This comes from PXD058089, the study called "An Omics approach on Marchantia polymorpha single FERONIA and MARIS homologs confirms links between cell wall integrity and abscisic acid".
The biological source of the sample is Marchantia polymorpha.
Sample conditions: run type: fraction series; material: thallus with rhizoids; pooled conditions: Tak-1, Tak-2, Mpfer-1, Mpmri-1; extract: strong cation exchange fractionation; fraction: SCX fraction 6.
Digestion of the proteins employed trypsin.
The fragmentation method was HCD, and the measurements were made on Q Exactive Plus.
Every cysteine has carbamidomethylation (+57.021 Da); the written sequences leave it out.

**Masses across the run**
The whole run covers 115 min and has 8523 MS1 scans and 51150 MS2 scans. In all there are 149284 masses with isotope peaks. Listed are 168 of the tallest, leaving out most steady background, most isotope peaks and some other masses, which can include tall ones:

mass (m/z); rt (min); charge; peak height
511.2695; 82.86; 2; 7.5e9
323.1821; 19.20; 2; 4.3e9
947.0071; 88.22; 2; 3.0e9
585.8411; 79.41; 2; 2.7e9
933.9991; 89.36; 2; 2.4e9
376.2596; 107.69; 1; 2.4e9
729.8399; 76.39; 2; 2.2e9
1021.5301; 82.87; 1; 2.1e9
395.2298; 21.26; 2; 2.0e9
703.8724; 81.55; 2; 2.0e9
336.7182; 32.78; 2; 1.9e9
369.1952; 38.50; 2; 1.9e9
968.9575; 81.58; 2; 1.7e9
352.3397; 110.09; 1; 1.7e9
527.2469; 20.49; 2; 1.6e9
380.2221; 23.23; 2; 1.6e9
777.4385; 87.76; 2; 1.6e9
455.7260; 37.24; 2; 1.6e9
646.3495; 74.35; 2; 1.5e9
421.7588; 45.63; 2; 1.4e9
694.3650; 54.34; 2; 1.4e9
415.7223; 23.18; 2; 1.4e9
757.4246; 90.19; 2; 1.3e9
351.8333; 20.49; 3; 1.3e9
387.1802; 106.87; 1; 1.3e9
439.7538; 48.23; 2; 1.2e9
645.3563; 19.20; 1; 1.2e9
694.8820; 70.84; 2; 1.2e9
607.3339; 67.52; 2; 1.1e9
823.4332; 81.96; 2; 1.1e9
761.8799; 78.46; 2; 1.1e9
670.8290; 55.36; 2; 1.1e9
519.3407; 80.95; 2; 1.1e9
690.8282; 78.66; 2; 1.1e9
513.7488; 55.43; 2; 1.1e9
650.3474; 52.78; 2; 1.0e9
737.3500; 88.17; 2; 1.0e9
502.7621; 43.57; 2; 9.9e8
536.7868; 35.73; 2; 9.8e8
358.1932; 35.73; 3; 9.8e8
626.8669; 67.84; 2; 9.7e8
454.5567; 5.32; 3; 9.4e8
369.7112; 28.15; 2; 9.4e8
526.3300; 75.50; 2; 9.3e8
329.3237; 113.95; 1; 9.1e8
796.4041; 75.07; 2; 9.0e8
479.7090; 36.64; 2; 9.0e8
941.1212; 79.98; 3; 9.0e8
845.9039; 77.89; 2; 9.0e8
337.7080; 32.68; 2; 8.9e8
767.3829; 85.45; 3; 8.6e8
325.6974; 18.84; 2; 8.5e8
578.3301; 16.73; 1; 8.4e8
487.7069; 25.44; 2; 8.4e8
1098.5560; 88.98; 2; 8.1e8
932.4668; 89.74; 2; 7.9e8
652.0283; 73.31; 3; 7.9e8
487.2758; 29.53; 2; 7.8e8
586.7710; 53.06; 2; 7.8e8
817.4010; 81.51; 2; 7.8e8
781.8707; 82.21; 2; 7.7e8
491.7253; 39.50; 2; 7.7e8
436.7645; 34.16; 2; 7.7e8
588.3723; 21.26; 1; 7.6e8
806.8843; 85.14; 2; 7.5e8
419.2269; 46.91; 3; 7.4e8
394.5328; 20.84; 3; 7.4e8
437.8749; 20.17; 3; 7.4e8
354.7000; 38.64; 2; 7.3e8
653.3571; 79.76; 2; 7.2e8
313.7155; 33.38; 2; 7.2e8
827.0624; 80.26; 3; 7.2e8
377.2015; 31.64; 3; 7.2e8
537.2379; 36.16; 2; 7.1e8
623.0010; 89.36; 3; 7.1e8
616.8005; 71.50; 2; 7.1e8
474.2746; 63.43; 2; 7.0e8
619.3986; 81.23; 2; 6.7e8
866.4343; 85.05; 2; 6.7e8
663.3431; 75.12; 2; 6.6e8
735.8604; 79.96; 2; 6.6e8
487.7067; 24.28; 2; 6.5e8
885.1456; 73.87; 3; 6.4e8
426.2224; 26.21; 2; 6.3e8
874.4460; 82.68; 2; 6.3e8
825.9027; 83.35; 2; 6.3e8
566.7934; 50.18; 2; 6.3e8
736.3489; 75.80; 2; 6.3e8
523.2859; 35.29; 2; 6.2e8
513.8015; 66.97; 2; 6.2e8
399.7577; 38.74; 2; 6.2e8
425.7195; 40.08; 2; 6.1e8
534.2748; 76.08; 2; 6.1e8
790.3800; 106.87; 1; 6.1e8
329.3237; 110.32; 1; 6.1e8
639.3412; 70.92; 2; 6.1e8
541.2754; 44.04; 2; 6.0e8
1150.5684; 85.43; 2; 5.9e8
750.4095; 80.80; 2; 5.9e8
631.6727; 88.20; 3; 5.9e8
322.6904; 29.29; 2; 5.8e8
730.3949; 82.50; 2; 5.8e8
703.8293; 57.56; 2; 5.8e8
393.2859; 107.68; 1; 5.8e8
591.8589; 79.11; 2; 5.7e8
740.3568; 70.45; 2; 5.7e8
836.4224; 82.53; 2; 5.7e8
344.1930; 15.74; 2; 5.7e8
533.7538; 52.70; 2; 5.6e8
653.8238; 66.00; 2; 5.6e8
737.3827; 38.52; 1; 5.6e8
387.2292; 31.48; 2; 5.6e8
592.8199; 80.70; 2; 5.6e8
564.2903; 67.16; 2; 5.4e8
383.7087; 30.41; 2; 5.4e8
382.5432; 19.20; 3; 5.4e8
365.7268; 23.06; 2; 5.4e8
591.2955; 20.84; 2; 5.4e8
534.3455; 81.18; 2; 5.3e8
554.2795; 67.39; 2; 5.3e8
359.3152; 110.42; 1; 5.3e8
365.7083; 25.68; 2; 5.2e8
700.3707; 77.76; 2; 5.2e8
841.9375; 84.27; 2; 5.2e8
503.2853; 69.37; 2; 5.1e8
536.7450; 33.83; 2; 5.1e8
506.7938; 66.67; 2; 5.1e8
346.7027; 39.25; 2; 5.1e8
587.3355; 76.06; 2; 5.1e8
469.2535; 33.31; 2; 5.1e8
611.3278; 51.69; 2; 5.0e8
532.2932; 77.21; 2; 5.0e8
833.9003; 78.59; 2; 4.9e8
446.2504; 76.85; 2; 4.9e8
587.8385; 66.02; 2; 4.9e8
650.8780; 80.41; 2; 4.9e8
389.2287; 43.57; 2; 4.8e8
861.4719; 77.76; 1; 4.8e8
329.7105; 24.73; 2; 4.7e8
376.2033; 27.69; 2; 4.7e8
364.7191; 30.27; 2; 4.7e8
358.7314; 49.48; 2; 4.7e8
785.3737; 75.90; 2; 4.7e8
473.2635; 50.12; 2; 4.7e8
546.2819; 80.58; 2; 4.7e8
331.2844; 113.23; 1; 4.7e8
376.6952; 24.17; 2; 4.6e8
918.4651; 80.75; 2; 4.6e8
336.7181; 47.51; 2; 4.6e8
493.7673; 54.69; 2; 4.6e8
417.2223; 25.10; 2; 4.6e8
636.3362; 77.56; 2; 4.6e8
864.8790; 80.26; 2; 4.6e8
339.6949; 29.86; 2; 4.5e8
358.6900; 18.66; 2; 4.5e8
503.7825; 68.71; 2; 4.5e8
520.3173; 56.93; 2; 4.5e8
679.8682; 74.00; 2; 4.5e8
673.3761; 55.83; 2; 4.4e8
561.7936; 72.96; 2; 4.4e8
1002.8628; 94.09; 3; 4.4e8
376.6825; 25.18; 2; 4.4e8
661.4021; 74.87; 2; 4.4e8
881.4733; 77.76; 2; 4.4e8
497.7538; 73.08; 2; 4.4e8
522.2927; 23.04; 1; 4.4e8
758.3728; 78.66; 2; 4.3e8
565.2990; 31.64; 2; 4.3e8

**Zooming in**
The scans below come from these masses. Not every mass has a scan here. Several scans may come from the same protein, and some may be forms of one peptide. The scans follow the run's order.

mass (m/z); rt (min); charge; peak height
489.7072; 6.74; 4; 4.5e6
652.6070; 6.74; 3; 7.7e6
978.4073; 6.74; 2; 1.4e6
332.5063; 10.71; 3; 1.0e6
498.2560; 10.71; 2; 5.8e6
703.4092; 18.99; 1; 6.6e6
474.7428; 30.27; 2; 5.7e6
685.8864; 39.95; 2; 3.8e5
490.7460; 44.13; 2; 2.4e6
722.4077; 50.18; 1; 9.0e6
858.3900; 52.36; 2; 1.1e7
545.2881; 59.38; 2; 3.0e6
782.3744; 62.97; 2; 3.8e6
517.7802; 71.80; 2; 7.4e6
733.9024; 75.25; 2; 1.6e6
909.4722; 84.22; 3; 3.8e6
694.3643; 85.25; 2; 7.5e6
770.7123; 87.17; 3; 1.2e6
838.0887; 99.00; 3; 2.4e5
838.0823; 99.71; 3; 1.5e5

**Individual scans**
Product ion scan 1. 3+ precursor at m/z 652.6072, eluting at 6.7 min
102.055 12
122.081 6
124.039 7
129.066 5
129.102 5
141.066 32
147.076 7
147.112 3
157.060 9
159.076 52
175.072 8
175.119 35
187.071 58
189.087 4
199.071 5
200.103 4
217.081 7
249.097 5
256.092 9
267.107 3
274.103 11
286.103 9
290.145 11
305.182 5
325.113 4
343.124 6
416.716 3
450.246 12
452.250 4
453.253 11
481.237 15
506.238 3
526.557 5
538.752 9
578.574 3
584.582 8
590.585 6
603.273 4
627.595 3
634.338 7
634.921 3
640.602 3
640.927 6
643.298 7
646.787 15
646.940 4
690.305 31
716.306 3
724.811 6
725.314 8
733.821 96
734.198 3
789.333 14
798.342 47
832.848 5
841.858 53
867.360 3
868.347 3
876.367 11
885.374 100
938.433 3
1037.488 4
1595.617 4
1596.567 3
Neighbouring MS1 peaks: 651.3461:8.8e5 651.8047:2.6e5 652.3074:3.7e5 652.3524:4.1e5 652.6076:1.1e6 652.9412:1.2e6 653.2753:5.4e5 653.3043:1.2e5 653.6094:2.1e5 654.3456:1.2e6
Peak annotations: 885.374 is y15++; 733.821 is y12++; 187.071 is b2; 841.858 is y14++; 159.076 is a2; 798.342 is y13++; 175.119 is y1; 690.305 is y11++; 481.237 is y7++; 646.787 is y10++; 789.333 is y13-H2O++; 102.055 is imm E; 290.145 is y2; 876.367 is y15-H2O++; 274.103 is b3; 256.092 is b3-H2O; 538.752 is y8++; 157.060 is SS-H2O internal; 725.314 is y12-NH3++; 175.072 is SS internal; 147.076 is SS-CO internal; 217.081 is ES internal; 590.585 is y15+++; 724.811 is y12-H2O++; 343.124 is b4-H2O; 199.071 is ES-H2O internal; 832.848 is y14-H2O++; 603.273 is y9++; 189.087 is ES-CO internal; 416.716 is y6++
Rank 1: GESSESSSEDEKEREDR, 99%

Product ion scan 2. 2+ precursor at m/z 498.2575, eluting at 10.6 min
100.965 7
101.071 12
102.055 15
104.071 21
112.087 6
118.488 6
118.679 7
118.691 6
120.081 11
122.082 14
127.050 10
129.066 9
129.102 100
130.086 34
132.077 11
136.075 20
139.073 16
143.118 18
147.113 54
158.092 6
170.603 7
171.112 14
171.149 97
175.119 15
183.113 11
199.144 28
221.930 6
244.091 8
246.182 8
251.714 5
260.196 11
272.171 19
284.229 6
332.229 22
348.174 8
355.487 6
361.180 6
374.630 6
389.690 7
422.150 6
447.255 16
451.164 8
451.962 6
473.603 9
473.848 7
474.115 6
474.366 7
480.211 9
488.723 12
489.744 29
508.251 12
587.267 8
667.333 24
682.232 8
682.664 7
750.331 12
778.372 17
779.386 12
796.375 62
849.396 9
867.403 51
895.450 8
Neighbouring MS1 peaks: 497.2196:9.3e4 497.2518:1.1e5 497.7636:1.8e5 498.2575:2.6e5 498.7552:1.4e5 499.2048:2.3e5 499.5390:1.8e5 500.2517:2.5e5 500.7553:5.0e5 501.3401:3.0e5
Peak annotations: 129.102 is y1-H2O; 796.375 is y6; 147.113 is y1; 867.403 is y7; 130.086 is y1-NH3; 489.744 is precursor-NH3++; 667.333 is y5; 136.075 is imm Y; 778.372 is y6-H2O; 102.055 is imm E; 750.331 is b6; 183.113 is b2-NH3; 849.396 is b7; 246.182 is y2; 587.267 is b5; 389.690 is y6-H2O++
Rank 1: KAEEEYVK, 99%

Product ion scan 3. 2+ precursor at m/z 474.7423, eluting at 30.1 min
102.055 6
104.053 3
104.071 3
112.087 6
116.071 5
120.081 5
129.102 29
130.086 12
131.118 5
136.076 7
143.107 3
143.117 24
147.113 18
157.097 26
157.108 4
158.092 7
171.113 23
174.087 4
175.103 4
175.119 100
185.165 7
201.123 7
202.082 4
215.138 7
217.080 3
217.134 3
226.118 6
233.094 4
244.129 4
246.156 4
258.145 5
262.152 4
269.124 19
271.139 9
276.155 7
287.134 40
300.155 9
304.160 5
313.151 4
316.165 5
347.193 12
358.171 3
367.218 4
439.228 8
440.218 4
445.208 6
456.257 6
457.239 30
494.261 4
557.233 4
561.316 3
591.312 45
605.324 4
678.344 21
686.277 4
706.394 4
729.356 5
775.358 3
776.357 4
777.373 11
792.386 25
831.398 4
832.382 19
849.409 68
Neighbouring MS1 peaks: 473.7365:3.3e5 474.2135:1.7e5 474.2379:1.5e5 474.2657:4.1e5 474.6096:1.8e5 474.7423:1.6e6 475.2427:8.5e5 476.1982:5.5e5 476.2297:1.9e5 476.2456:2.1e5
Peak annotations: 849.409 is y8; 591.312 is y5; 129.102 is a2; 157.097 is b2; 792.386 is y7; 678.344 is y6; 832.382 is y8-NH3; 147.113 is y1; 347.193 is y3; 130.086 is y1-NH3; 271.139 is b3; 276.155 is y2; 102.055 is imm E; 445.208 is PFAE internal; 120.081 is imm F; 316.165 is PFA internal; 258.145 is y2-H2O; 831.398 is y8-H2O; 202.082 is NS internal; 494.261 is y4; 174.087 is NS-CO internal; 358.171 is b4; 775.358 is y7-NH3
Rank 1: VGNSPFAEK, 99%

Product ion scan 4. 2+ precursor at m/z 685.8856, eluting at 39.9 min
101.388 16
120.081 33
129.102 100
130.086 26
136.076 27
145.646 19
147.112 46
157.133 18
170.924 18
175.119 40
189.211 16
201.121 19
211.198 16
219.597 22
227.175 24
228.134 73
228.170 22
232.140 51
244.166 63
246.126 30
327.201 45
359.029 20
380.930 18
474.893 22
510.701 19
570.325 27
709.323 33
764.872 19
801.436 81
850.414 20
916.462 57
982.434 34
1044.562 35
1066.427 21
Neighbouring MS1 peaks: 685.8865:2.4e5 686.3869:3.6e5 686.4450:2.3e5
Peak annotations: 129.102 is y1-H2O; 801.436 is y7; 228.134 is b2; 916.462 is y8; 147.112 is y1; 327.201 is b3; 1044.562 is y9; 570.325 is b5; 130.086 is y1-NH3
Rank 1: LNVKDPTNQTLK, 90%

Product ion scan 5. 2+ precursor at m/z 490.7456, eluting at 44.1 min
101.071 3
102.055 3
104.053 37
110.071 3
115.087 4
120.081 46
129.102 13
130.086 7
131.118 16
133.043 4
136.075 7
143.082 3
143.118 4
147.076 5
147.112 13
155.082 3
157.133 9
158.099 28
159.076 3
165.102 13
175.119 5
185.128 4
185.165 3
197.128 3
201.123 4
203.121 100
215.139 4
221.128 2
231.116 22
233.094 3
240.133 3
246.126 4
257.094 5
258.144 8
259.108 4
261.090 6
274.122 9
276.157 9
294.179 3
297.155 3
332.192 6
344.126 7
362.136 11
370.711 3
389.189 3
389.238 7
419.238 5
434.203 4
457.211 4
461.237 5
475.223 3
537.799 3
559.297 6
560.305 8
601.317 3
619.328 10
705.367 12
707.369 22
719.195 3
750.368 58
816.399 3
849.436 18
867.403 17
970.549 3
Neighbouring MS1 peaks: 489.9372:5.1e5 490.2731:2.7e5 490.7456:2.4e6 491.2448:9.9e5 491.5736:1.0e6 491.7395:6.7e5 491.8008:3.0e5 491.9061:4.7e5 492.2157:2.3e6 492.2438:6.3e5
Peak annotations: 120.081 is imm F; 707.369 is y6; 867.403 is y7; 129.102 is y1-H2O; 147.112 is y1; 274.122 is b2; 560.305 is y5; 130.086 is y1-NH3; 332.192 is y3; 461.237 is y4; 133.043 is imm C(cam); 201.123 is y2-NH3; 434.203 is y7++; 246.126 is a2; 102.055 is imm E
Rank 1: ICFVENAK, 95%
Probably co-isolated: MVMETIEK (2+, m/z 490.74): 231.116 is b2; 276.157 is y2; 389.238 is y3; 619.328 is y5; 750.368 is y6; 849.436 is y7

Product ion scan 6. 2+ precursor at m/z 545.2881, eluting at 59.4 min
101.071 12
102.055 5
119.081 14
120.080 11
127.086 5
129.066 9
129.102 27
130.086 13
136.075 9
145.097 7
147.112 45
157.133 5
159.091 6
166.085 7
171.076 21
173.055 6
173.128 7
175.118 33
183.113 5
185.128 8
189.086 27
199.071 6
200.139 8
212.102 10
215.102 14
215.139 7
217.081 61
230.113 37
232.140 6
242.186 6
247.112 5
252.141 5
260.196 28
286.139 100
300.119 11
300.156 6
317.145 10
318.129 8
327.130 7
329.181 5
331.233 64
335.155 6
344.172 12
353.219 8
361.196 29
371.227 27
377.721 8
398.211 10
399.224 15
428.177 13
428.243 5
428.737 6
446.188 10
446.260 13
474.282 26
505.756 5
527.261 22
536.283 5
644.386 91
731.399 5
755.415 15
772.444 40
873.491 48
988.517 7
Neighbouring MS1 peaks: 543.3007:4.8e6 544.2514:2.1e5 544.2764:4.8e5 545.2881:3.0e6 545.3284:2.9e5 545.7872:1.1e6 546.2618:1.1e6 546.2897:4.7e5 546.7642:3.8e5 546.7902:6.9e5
Peak annotations: 644.386 is y5; 217.081 is b2; 873.491 is y7; 772.444 is y6; 230.113 is TQ internal; 175.118 is y1; 361.196 is y2; 189.086 is a2; 474.282 is y3; 755.415 is y6-NH3; 428.177 is b4-H2O; 101.071 is imm Q; 344.172 is y2-NH3; 300.119 is b3-H2O; 212.102 is TQ-H2O internal; 446.188 is b4; 318.129 is b3; 185.128 is AI internal; 988.517 is y8; 199.071 is b2-H2O; 428.737 is y7-NH3++; 159.091 is imm W; 536.283 is precursor-H2O++; 428.243 is y7-H2O++; 329.181 is TQV internal; 157.133 is AI-CO internal
Rank 1: TDTQVAIWR, 99%

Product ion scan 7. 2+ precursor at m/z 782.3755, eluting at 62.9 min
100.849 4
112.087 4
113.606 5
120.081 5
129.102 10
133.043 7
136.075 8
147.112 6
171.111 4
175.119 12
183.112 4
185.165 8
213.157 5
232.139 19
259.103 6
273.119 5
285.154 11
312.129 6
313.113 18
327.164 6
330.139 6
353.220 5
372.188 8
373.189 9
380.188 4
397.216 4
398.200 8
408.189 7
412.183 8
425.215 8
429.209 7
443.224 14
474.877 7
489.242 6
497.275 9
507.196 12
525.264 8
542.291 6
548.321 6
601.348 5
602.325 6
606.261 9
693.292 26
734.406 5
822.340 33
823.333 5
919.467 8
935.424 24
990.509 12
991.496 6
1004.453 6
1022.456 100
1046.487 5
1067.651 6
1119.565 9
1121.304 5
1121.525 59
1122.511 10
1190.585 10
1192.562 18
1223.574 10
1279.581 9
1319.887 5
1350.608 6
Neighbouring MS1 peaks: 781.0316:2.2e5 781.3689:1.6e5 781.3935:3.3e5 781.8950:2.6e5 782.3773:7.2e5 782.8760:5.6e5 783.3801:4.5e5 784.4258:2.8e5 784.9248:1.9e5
Peak annotations: 1022.456 is y9; 1121.525 is y10; 822.340 is y7; 693.292 is y6; 935.424 is y8; 232.139 is y2; 1192.562 is y11; 443.224 is b5; 507.196 is y4; 175.119 is y1; 285.154 is b3; 606.261 is y5; 1279.581 is y12; 425.215 is b5-H2O; 525.264 is b6-NH3; 372.188 is b4; 133.043 is imm C(cam); 330.139 is y3-NH3; 1004.453 is y9-H2O; 542.291 is b6; 259.103 is GNS internal; 273.119 is NSA internal; 171.111 is b2; 112.087 is imm R-NH3
Rank 1: LGNSAVSLESVCDGR, 99%

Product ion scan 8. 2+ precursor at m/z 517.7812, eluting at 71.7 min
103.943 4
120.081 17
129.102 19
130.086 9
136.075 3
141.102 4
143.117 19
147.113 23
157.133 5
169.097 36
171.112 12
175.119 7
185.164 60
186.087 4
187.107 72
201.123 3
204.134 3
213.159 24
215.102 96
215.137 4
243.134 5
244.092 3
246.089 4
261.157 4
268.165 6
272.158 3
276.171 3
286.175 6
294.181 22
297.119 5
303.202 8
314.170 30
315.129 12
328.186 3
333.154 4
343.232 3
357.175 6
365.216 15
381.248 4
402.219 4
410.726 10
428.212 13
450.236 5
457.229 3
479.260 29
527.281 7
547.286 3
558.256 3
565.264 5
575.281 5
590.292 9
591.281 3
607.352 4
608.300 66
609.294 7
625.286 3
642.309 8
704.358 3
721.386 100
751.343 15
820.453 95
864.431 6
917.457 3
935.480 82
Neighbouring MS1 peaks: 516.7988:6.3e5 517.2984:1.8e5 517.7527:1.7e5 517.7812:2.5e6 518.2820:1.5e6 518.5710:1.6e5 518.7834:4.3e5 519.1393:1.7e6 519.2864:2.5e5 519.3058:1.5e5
Peak annotations: 721.386 is y6; 215.102 is b2; 820.453 is y7; 935.480 is y8; 187.107 is a2; 608.300 is y5; 185.164 is VL-CO internal; 314.170 is b3; 479.260 is y4; 213.159 is VL internal; 147.113 is y1; 294.181 is y2; 129.102 is y1-H2O; 120.081 is imm F; 365.216 is y3; 428.212 is LENA internal; 315.129 is ENA internal; 410.726 is y7++; 590.292 is y5-H2O; 130.086 is y1-NH3; 357.175 is LEN internal; 286.175 is a3; 243.134 is LE internal; 297.119 is ENA-H2O internal; 215.137 is LE-CO internal; 333.154 is NAF internal; 186.087 is NA internal; 402.219 is y7-NH3++; 457.229 is DVLE internal; 328.186 is DVL internal; 704.358 is y6-NH3; 244.092 is EN internal; 276.171 is y2-H2O; 591.281 is y5-NH3
Rank 1: VDVLENAFK, 99%

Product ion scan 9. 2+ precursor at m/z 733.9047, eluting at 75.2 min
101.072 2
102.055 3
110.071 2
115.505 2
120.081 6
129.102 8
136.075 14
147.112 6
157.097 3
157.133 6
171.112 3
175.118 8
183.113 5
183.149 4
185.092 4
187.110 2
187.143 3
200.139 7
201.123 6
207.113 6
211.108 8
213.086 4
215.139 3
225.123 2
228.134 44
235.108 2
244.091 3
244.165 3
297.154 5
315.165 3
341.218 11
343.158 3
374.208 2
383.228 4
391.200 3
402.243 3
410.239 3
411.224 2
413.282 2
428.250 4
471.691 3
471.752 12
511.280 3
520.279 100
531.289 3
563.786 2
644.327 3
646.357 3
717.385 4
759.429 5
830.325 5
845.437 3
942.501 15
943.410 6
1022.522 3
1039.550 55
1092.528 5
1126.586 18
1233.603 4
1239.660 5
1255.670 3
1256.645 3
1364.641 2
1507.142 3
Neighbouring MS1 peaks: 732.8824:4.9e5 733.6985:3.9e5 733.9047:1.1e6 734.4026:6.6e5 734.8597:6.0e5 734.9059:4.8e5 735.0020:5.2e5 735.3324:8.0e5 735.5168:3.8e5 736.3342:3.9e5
Peak annotations: 520.279 is y9++; 1039.550 is y9; 228.134 is b2; 1126.586 is y10; 942.501 is y8; 471.752 is y8++; 341.218 is b3; 175.118 is y1; 211.108 is b2-NH3; 200.139 is a2; 201.123 is LS internal; 183.113 is LS-H2O internal; 1239.660 is y11; 297.154 is NLS-H2O internal; 428.250 is b4; 185.092 is SP internal; 717.385 is y6; 402.243 is y3; 315.165 is NLS internal; 410.239 is b4-H2O; 531.289 is y4; 845.437 is y7; 343.158 is VEN internal; 244.091 is EN internal; 1022.522 is y9-NH3; 102.055 is imm E; 157.097 is SP-CO internal; 511.280 is y9-H2O++; 563.786 is y10++; 101.072 is imm Q; 411.224 is b4-NH3
Rank 1: LNLSPPQSVENLR, 99%

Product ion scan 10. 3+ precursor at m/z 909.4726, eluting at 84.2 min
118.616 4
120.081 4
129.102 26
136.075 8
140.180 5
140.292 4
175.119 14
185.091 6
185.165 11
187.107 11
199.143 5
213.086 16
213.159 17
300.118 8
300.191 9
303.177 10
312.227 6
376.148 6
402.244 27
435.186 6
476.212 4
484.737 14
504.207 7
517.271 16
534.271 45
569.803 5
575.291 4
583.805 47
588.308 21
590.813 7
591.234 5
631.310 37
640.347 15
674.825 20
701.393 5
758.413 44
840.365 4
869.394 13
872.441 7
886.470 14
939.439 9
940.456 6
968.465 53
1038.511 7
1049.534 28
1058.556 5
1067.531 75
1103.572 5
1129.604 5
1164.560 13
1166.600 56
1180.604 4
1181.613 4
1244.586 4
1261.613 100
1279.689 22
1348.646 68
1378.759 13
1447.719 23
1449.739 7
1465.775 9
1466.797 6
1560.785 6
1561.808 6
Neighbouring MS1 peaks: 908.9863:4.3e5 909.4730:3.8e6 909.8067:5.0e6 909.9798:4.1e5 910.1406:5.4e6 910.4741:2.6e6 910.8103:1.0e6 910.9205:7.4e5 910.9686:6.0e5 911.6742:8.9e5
Peak annotations: 1261.613 is y11; 1067.531 is b10; 1348.646 is y12; 1166.600 is b11; 968.465 is b9; 583.805 is b11++; 534.271 is b10++; 758.413 is y7; 631.310 is y11++; 1049.534 is y9; 402.244 is y3; 1447.719 is y13; 1279.689 is b12; 588.308 is y5; 674.825 is y12++; 213.159 is VL internal; 213.086 is PD internal; 517.271 is y4; 640.347 is b12++; 484.737 is b9++; 175.119 is y1; 886.470 is y8; 1378.759 is b13; 1164.560 is y10; 869.394 is b8; 185.165 is VL-CO internal; 187.107 is VS internal; 303.177 is y2; 300.191 is LVS internal; 1465.775 is b14; 300.118 is SPD internal; 136.075 is imm Y; 504.207 is PDYQ internal; 376.148 is PDY internal; 312.227 is VVL internal; 1560.785 is y14; 185.091 is SP internal; 701.393 is y6; 199.143 is VV internal; 575.291 is b11-NH3++; 1244.586 is y11-NH3
Rank 1: KPINADDDVVVLVSPDYQGLADVQR, 99%

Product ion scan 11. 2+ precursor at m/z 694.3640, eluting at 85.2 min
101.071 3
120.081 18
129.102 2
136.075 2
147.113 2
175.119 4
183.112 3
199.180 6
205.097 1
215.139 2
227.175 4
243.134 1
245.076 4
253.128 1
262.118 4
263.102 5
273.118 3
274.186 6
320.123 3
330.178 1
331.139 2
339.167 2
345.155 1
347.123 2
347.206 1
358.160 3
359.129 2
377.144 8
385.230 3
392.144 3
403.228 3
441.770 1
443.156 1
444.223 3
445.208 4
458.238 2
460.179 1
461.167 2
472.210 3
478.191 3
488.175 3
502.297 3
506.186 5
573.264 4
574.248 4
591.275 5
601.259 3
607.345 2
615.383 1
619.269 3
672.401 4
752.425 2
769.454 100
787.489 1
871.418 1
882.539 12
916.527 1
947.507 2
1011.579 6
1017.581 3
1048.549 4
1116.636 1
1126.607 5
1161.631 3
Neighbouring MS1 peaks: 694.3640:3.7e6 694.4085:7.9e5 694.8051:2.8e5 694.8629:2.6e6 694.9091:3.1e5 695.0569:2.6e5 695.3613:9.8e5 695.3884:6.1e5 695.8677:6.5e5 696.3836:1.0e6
Peak annotations: 769.454 is y7; 120.081 is imm F; 882.539 is y8; 377.144 is b4; 274.186 is y2; 1011.579 is y9; 263.102 is FD internal; 1126.607 is y10; 591.275 is a6; 506.186 is b5; 245.076 is DE internal; 672.401 is y6; 175.119 is y1; 262.118 is b3; 488.175 is b5-H2O; 502.297 is y4; 358.160 is DEL internal; 385.230 is y7++; 601.259 is b6-H2O; 392.144 is FDE internal; 320.123 is GFD internal; 619.269 is b6; 403.228 is y3; 478.191 is a5; 752.425 is y7-NH3; 215.139 is EL-CO internal; 615.383 is y5; 205.097 is GF internal; 243.134 is EL internal; 441.770 is y8++
Rank 1: GGFDELPGLVEVR, 99%
Probably co-isolated: SGQVTEALELLTK (2+, m/z 694.89): 147.113 is y1; 273.118 is b3; 787.489 is y7; 916.527 is y8; 1017.581 is y9

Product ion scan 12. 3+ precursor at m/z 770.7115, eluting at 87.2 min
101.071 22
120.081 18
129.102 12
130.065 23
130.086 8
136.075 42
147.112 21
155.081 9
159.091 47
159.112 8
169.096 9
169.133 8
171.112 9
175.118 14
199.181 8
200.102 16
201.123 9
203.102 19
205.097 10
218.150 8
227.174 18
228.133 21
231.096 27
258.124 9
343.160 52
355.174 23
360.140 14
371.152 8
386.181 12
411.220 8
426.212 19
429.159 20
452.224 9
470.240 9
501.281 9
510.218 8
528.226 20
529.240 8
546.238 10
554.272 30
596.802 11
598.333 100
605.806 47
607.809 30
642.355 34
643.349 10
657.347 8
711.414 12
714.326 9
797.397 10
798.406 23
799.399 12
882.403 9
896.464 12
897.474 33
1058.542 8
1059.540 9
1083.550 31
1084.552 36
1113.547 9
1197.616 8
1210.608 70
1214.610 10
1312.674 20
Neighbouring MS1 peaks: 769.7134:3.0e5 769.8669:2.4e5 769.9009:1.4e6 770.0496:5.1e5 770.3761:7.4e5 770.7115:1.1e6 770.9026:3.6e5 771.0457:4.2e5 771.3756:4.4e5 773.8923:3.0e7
Peak annotations: 598.333 is y5; 1210.608 is y11; 605.806 is y11++; 159.091 is imm W; 554.272 is PAWAQ internal; 231.096 is b2; 355.174 is PAW internal; 101.071 is imm Q; 147.112 is y1; 528.226 is b5-H2O; 429.159 is b4-H2O; 203.102 is a2; 426.212 is PAWA internal; 200.102 is AQ internal; 360.140 is b3; 711.414 is y6; 129.102 is y1-H2O; 386.181 is WAQ internal; 596.802 is y11-H2O++; 546.238 is b5; 501.281 is y4; 882.403 is b8-H2O; 714.326 is b7; 258.124 is AW internal; 169.096 is PA internal; 452.224 is PPWA internal; 201.123 is y2-NH3; 1113.547 is y10; 155.081 is PG internal; 130.086 is y1-NH3; 371.152 is PGTD internal; 218.150 is y2
Rank 1: TEESVPAWAQPGTDELPPWAK selected as M+1, 99%

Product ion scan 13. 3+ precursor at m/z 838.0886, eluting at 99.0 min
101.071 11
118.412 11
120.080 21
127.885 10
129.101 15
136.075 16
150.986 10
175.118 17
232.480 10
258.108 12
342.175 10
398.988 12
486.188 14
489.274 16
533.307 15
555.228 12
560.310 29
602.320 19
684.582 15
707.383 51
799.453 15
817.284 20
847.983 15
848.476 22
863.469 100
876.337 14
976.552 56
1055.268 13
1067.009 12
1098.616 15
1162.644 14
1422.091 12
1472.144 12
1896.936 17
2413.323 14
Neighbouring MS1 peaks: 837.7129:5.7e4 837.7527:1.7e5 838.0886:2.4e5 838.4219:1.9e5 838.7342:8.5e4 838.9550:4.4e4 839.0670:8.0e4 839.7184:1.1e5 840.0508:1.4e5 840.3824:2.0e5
Peak annotations: 863.469 is y8; 976.552 is y9; 707.383 is y6; 560.310 is y5; 120.080 is imm F; 817.284 is b9; 175.118 is y1; 489.274 is y4; 799.453 is y15++; 847.983 is y16++; 533.307 is PPPLQ internal; 1162.644 is y11; 486.188 is b6; 258.108 is GEA internal; 101.071 is imm Q
Rank 1: GGNGEASDEPPPLQSVLGVFASLNR selected as M+1, 90%

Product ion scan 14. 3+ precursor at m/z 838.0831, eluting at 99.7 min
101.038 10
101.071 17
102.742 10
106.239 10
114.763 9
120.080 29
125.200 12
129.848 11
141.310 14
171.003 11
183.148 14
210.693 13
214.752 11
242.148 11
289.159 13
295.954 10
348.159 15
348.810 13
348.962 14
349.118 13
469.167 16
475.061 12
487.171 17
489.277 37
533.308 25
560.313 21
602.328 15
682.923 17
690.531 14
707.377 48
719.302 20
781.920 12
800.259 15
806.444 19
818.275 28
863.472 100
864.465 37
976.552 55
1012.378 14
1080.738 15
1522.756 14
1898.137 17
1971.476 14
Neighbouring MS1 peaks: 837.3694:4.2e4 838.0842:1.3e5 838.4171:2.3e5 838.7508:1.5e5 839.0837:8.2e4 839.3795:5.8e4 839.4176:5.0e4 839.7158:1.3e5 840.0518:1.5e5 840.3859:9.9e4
Peak annotations: 863.472 is y8; 976.552 is y9; 707.377 is y6; 489.277 is y4; 120.080 is imm F; 818.275 is b9; 533.308 is PPPLQ internal; 560.313 is y5; 806.444 is y7; 101.071 is imm Q; 487.171 is b6; 469.167 is b6-H2O; 800.259 is b9-H2O; 1012.378 is b11; 289.159 is y2; 242.148 is LQ internal
Rank 1: GGN[Deamidated]GEASDEPPPLQSVLGVFASLNR, 80%

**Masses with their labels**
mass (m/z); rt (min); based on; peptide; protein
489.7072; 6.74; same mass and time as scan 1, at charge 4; GESSESSSEDEKEREDR; DUF1995 domain-containing protein (A0A176WJB0)
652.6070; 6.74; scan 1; GESSESSSEDEKEREDR; DUF1995 domain-containing protein (A0A176WJB0)
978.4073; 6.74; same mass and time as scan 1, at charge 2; GESSESSSEDEKEREDR; DUF1995 domain-containing protein (A0A176WJB0)
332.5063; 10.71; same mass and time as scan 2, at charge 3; KAEEEYVK; C2 domain-containing protein (A0A176VCT9)
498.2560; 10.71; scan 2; KAEEEYVK; C2 domain-containing protein (A0A176VCT9)
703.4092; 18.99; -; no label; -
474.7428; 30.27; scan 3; VGNSPFAEK; C2 domain-containing protein (A0A176VCT9)
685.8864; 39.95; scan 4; LNVKDPTNQTLK; C2 domain-containing protein (A0A176VCT9)
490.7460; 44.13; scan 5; ICFVENAK; C2 domain-containing protein (A0A176VCT9)
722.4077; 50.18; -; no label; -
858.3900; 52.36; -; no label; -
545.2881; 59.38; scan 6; TDTQVAIWR; C2 domain-containing protein (A0A176VCT9)
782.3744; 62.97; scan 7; LGNSAVSLESVCDGR; C2 domain-containing protein (A0A176VCT9)
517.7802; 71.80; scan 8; VDVLENAFK; C2 domain-containing protein (A0A176VCT9)
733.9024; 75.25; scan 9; LNLSPPQSVENLR; C2 domain-containing protein (A0A176VCT9)
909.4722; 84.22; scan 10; KPINADDDVVVLVSPDYQGLADVQR; DUF1995 domain-containing protein (A0A176WJB0)
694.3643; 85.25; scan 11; GGFDELPGLVEVR; DUF1995 domain-containing protein (A0A176WJB0)
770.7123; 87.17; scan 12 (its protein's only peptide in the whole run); TEESVPAWAQPGTDELPPWAK selected as M+1; Uncharacterized protein (A0A176VW98) (rests on one peptide)
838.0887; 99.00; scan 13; GGNGEASDEPPPLQSVLGVFASLNR selected as M+1; DUF1995 domain-containing protein (A0A176WJB0)
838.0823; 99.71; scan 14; GGN[Deamidated]GEASDEPPPLQSVLGVFASLNR (uncertain); DUF1995 domain-containing protein (A0A176WJB0), if the peptide is right

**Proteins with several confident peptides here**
- Scans 1, 10, 11 and 13: 4 peptides of DUF1995 domain-containing protein (AXG93_4085s1120, A0A176WJB0). These scans cover residues 91-120, 220-244 and 349-373 of its 380 residues. Scan 14 may belong here too.
- Scans 2, 3, 4, 5, 6, 7, 8 and 9: 8 peptides of C2 domain-containing protein (AXG93_1783s1160, A0A176VCT9). These scans cover residues 202-213, 228-242, 286-294, 444-451, 486-498, 594-610 and 741-749 of its 945 residues.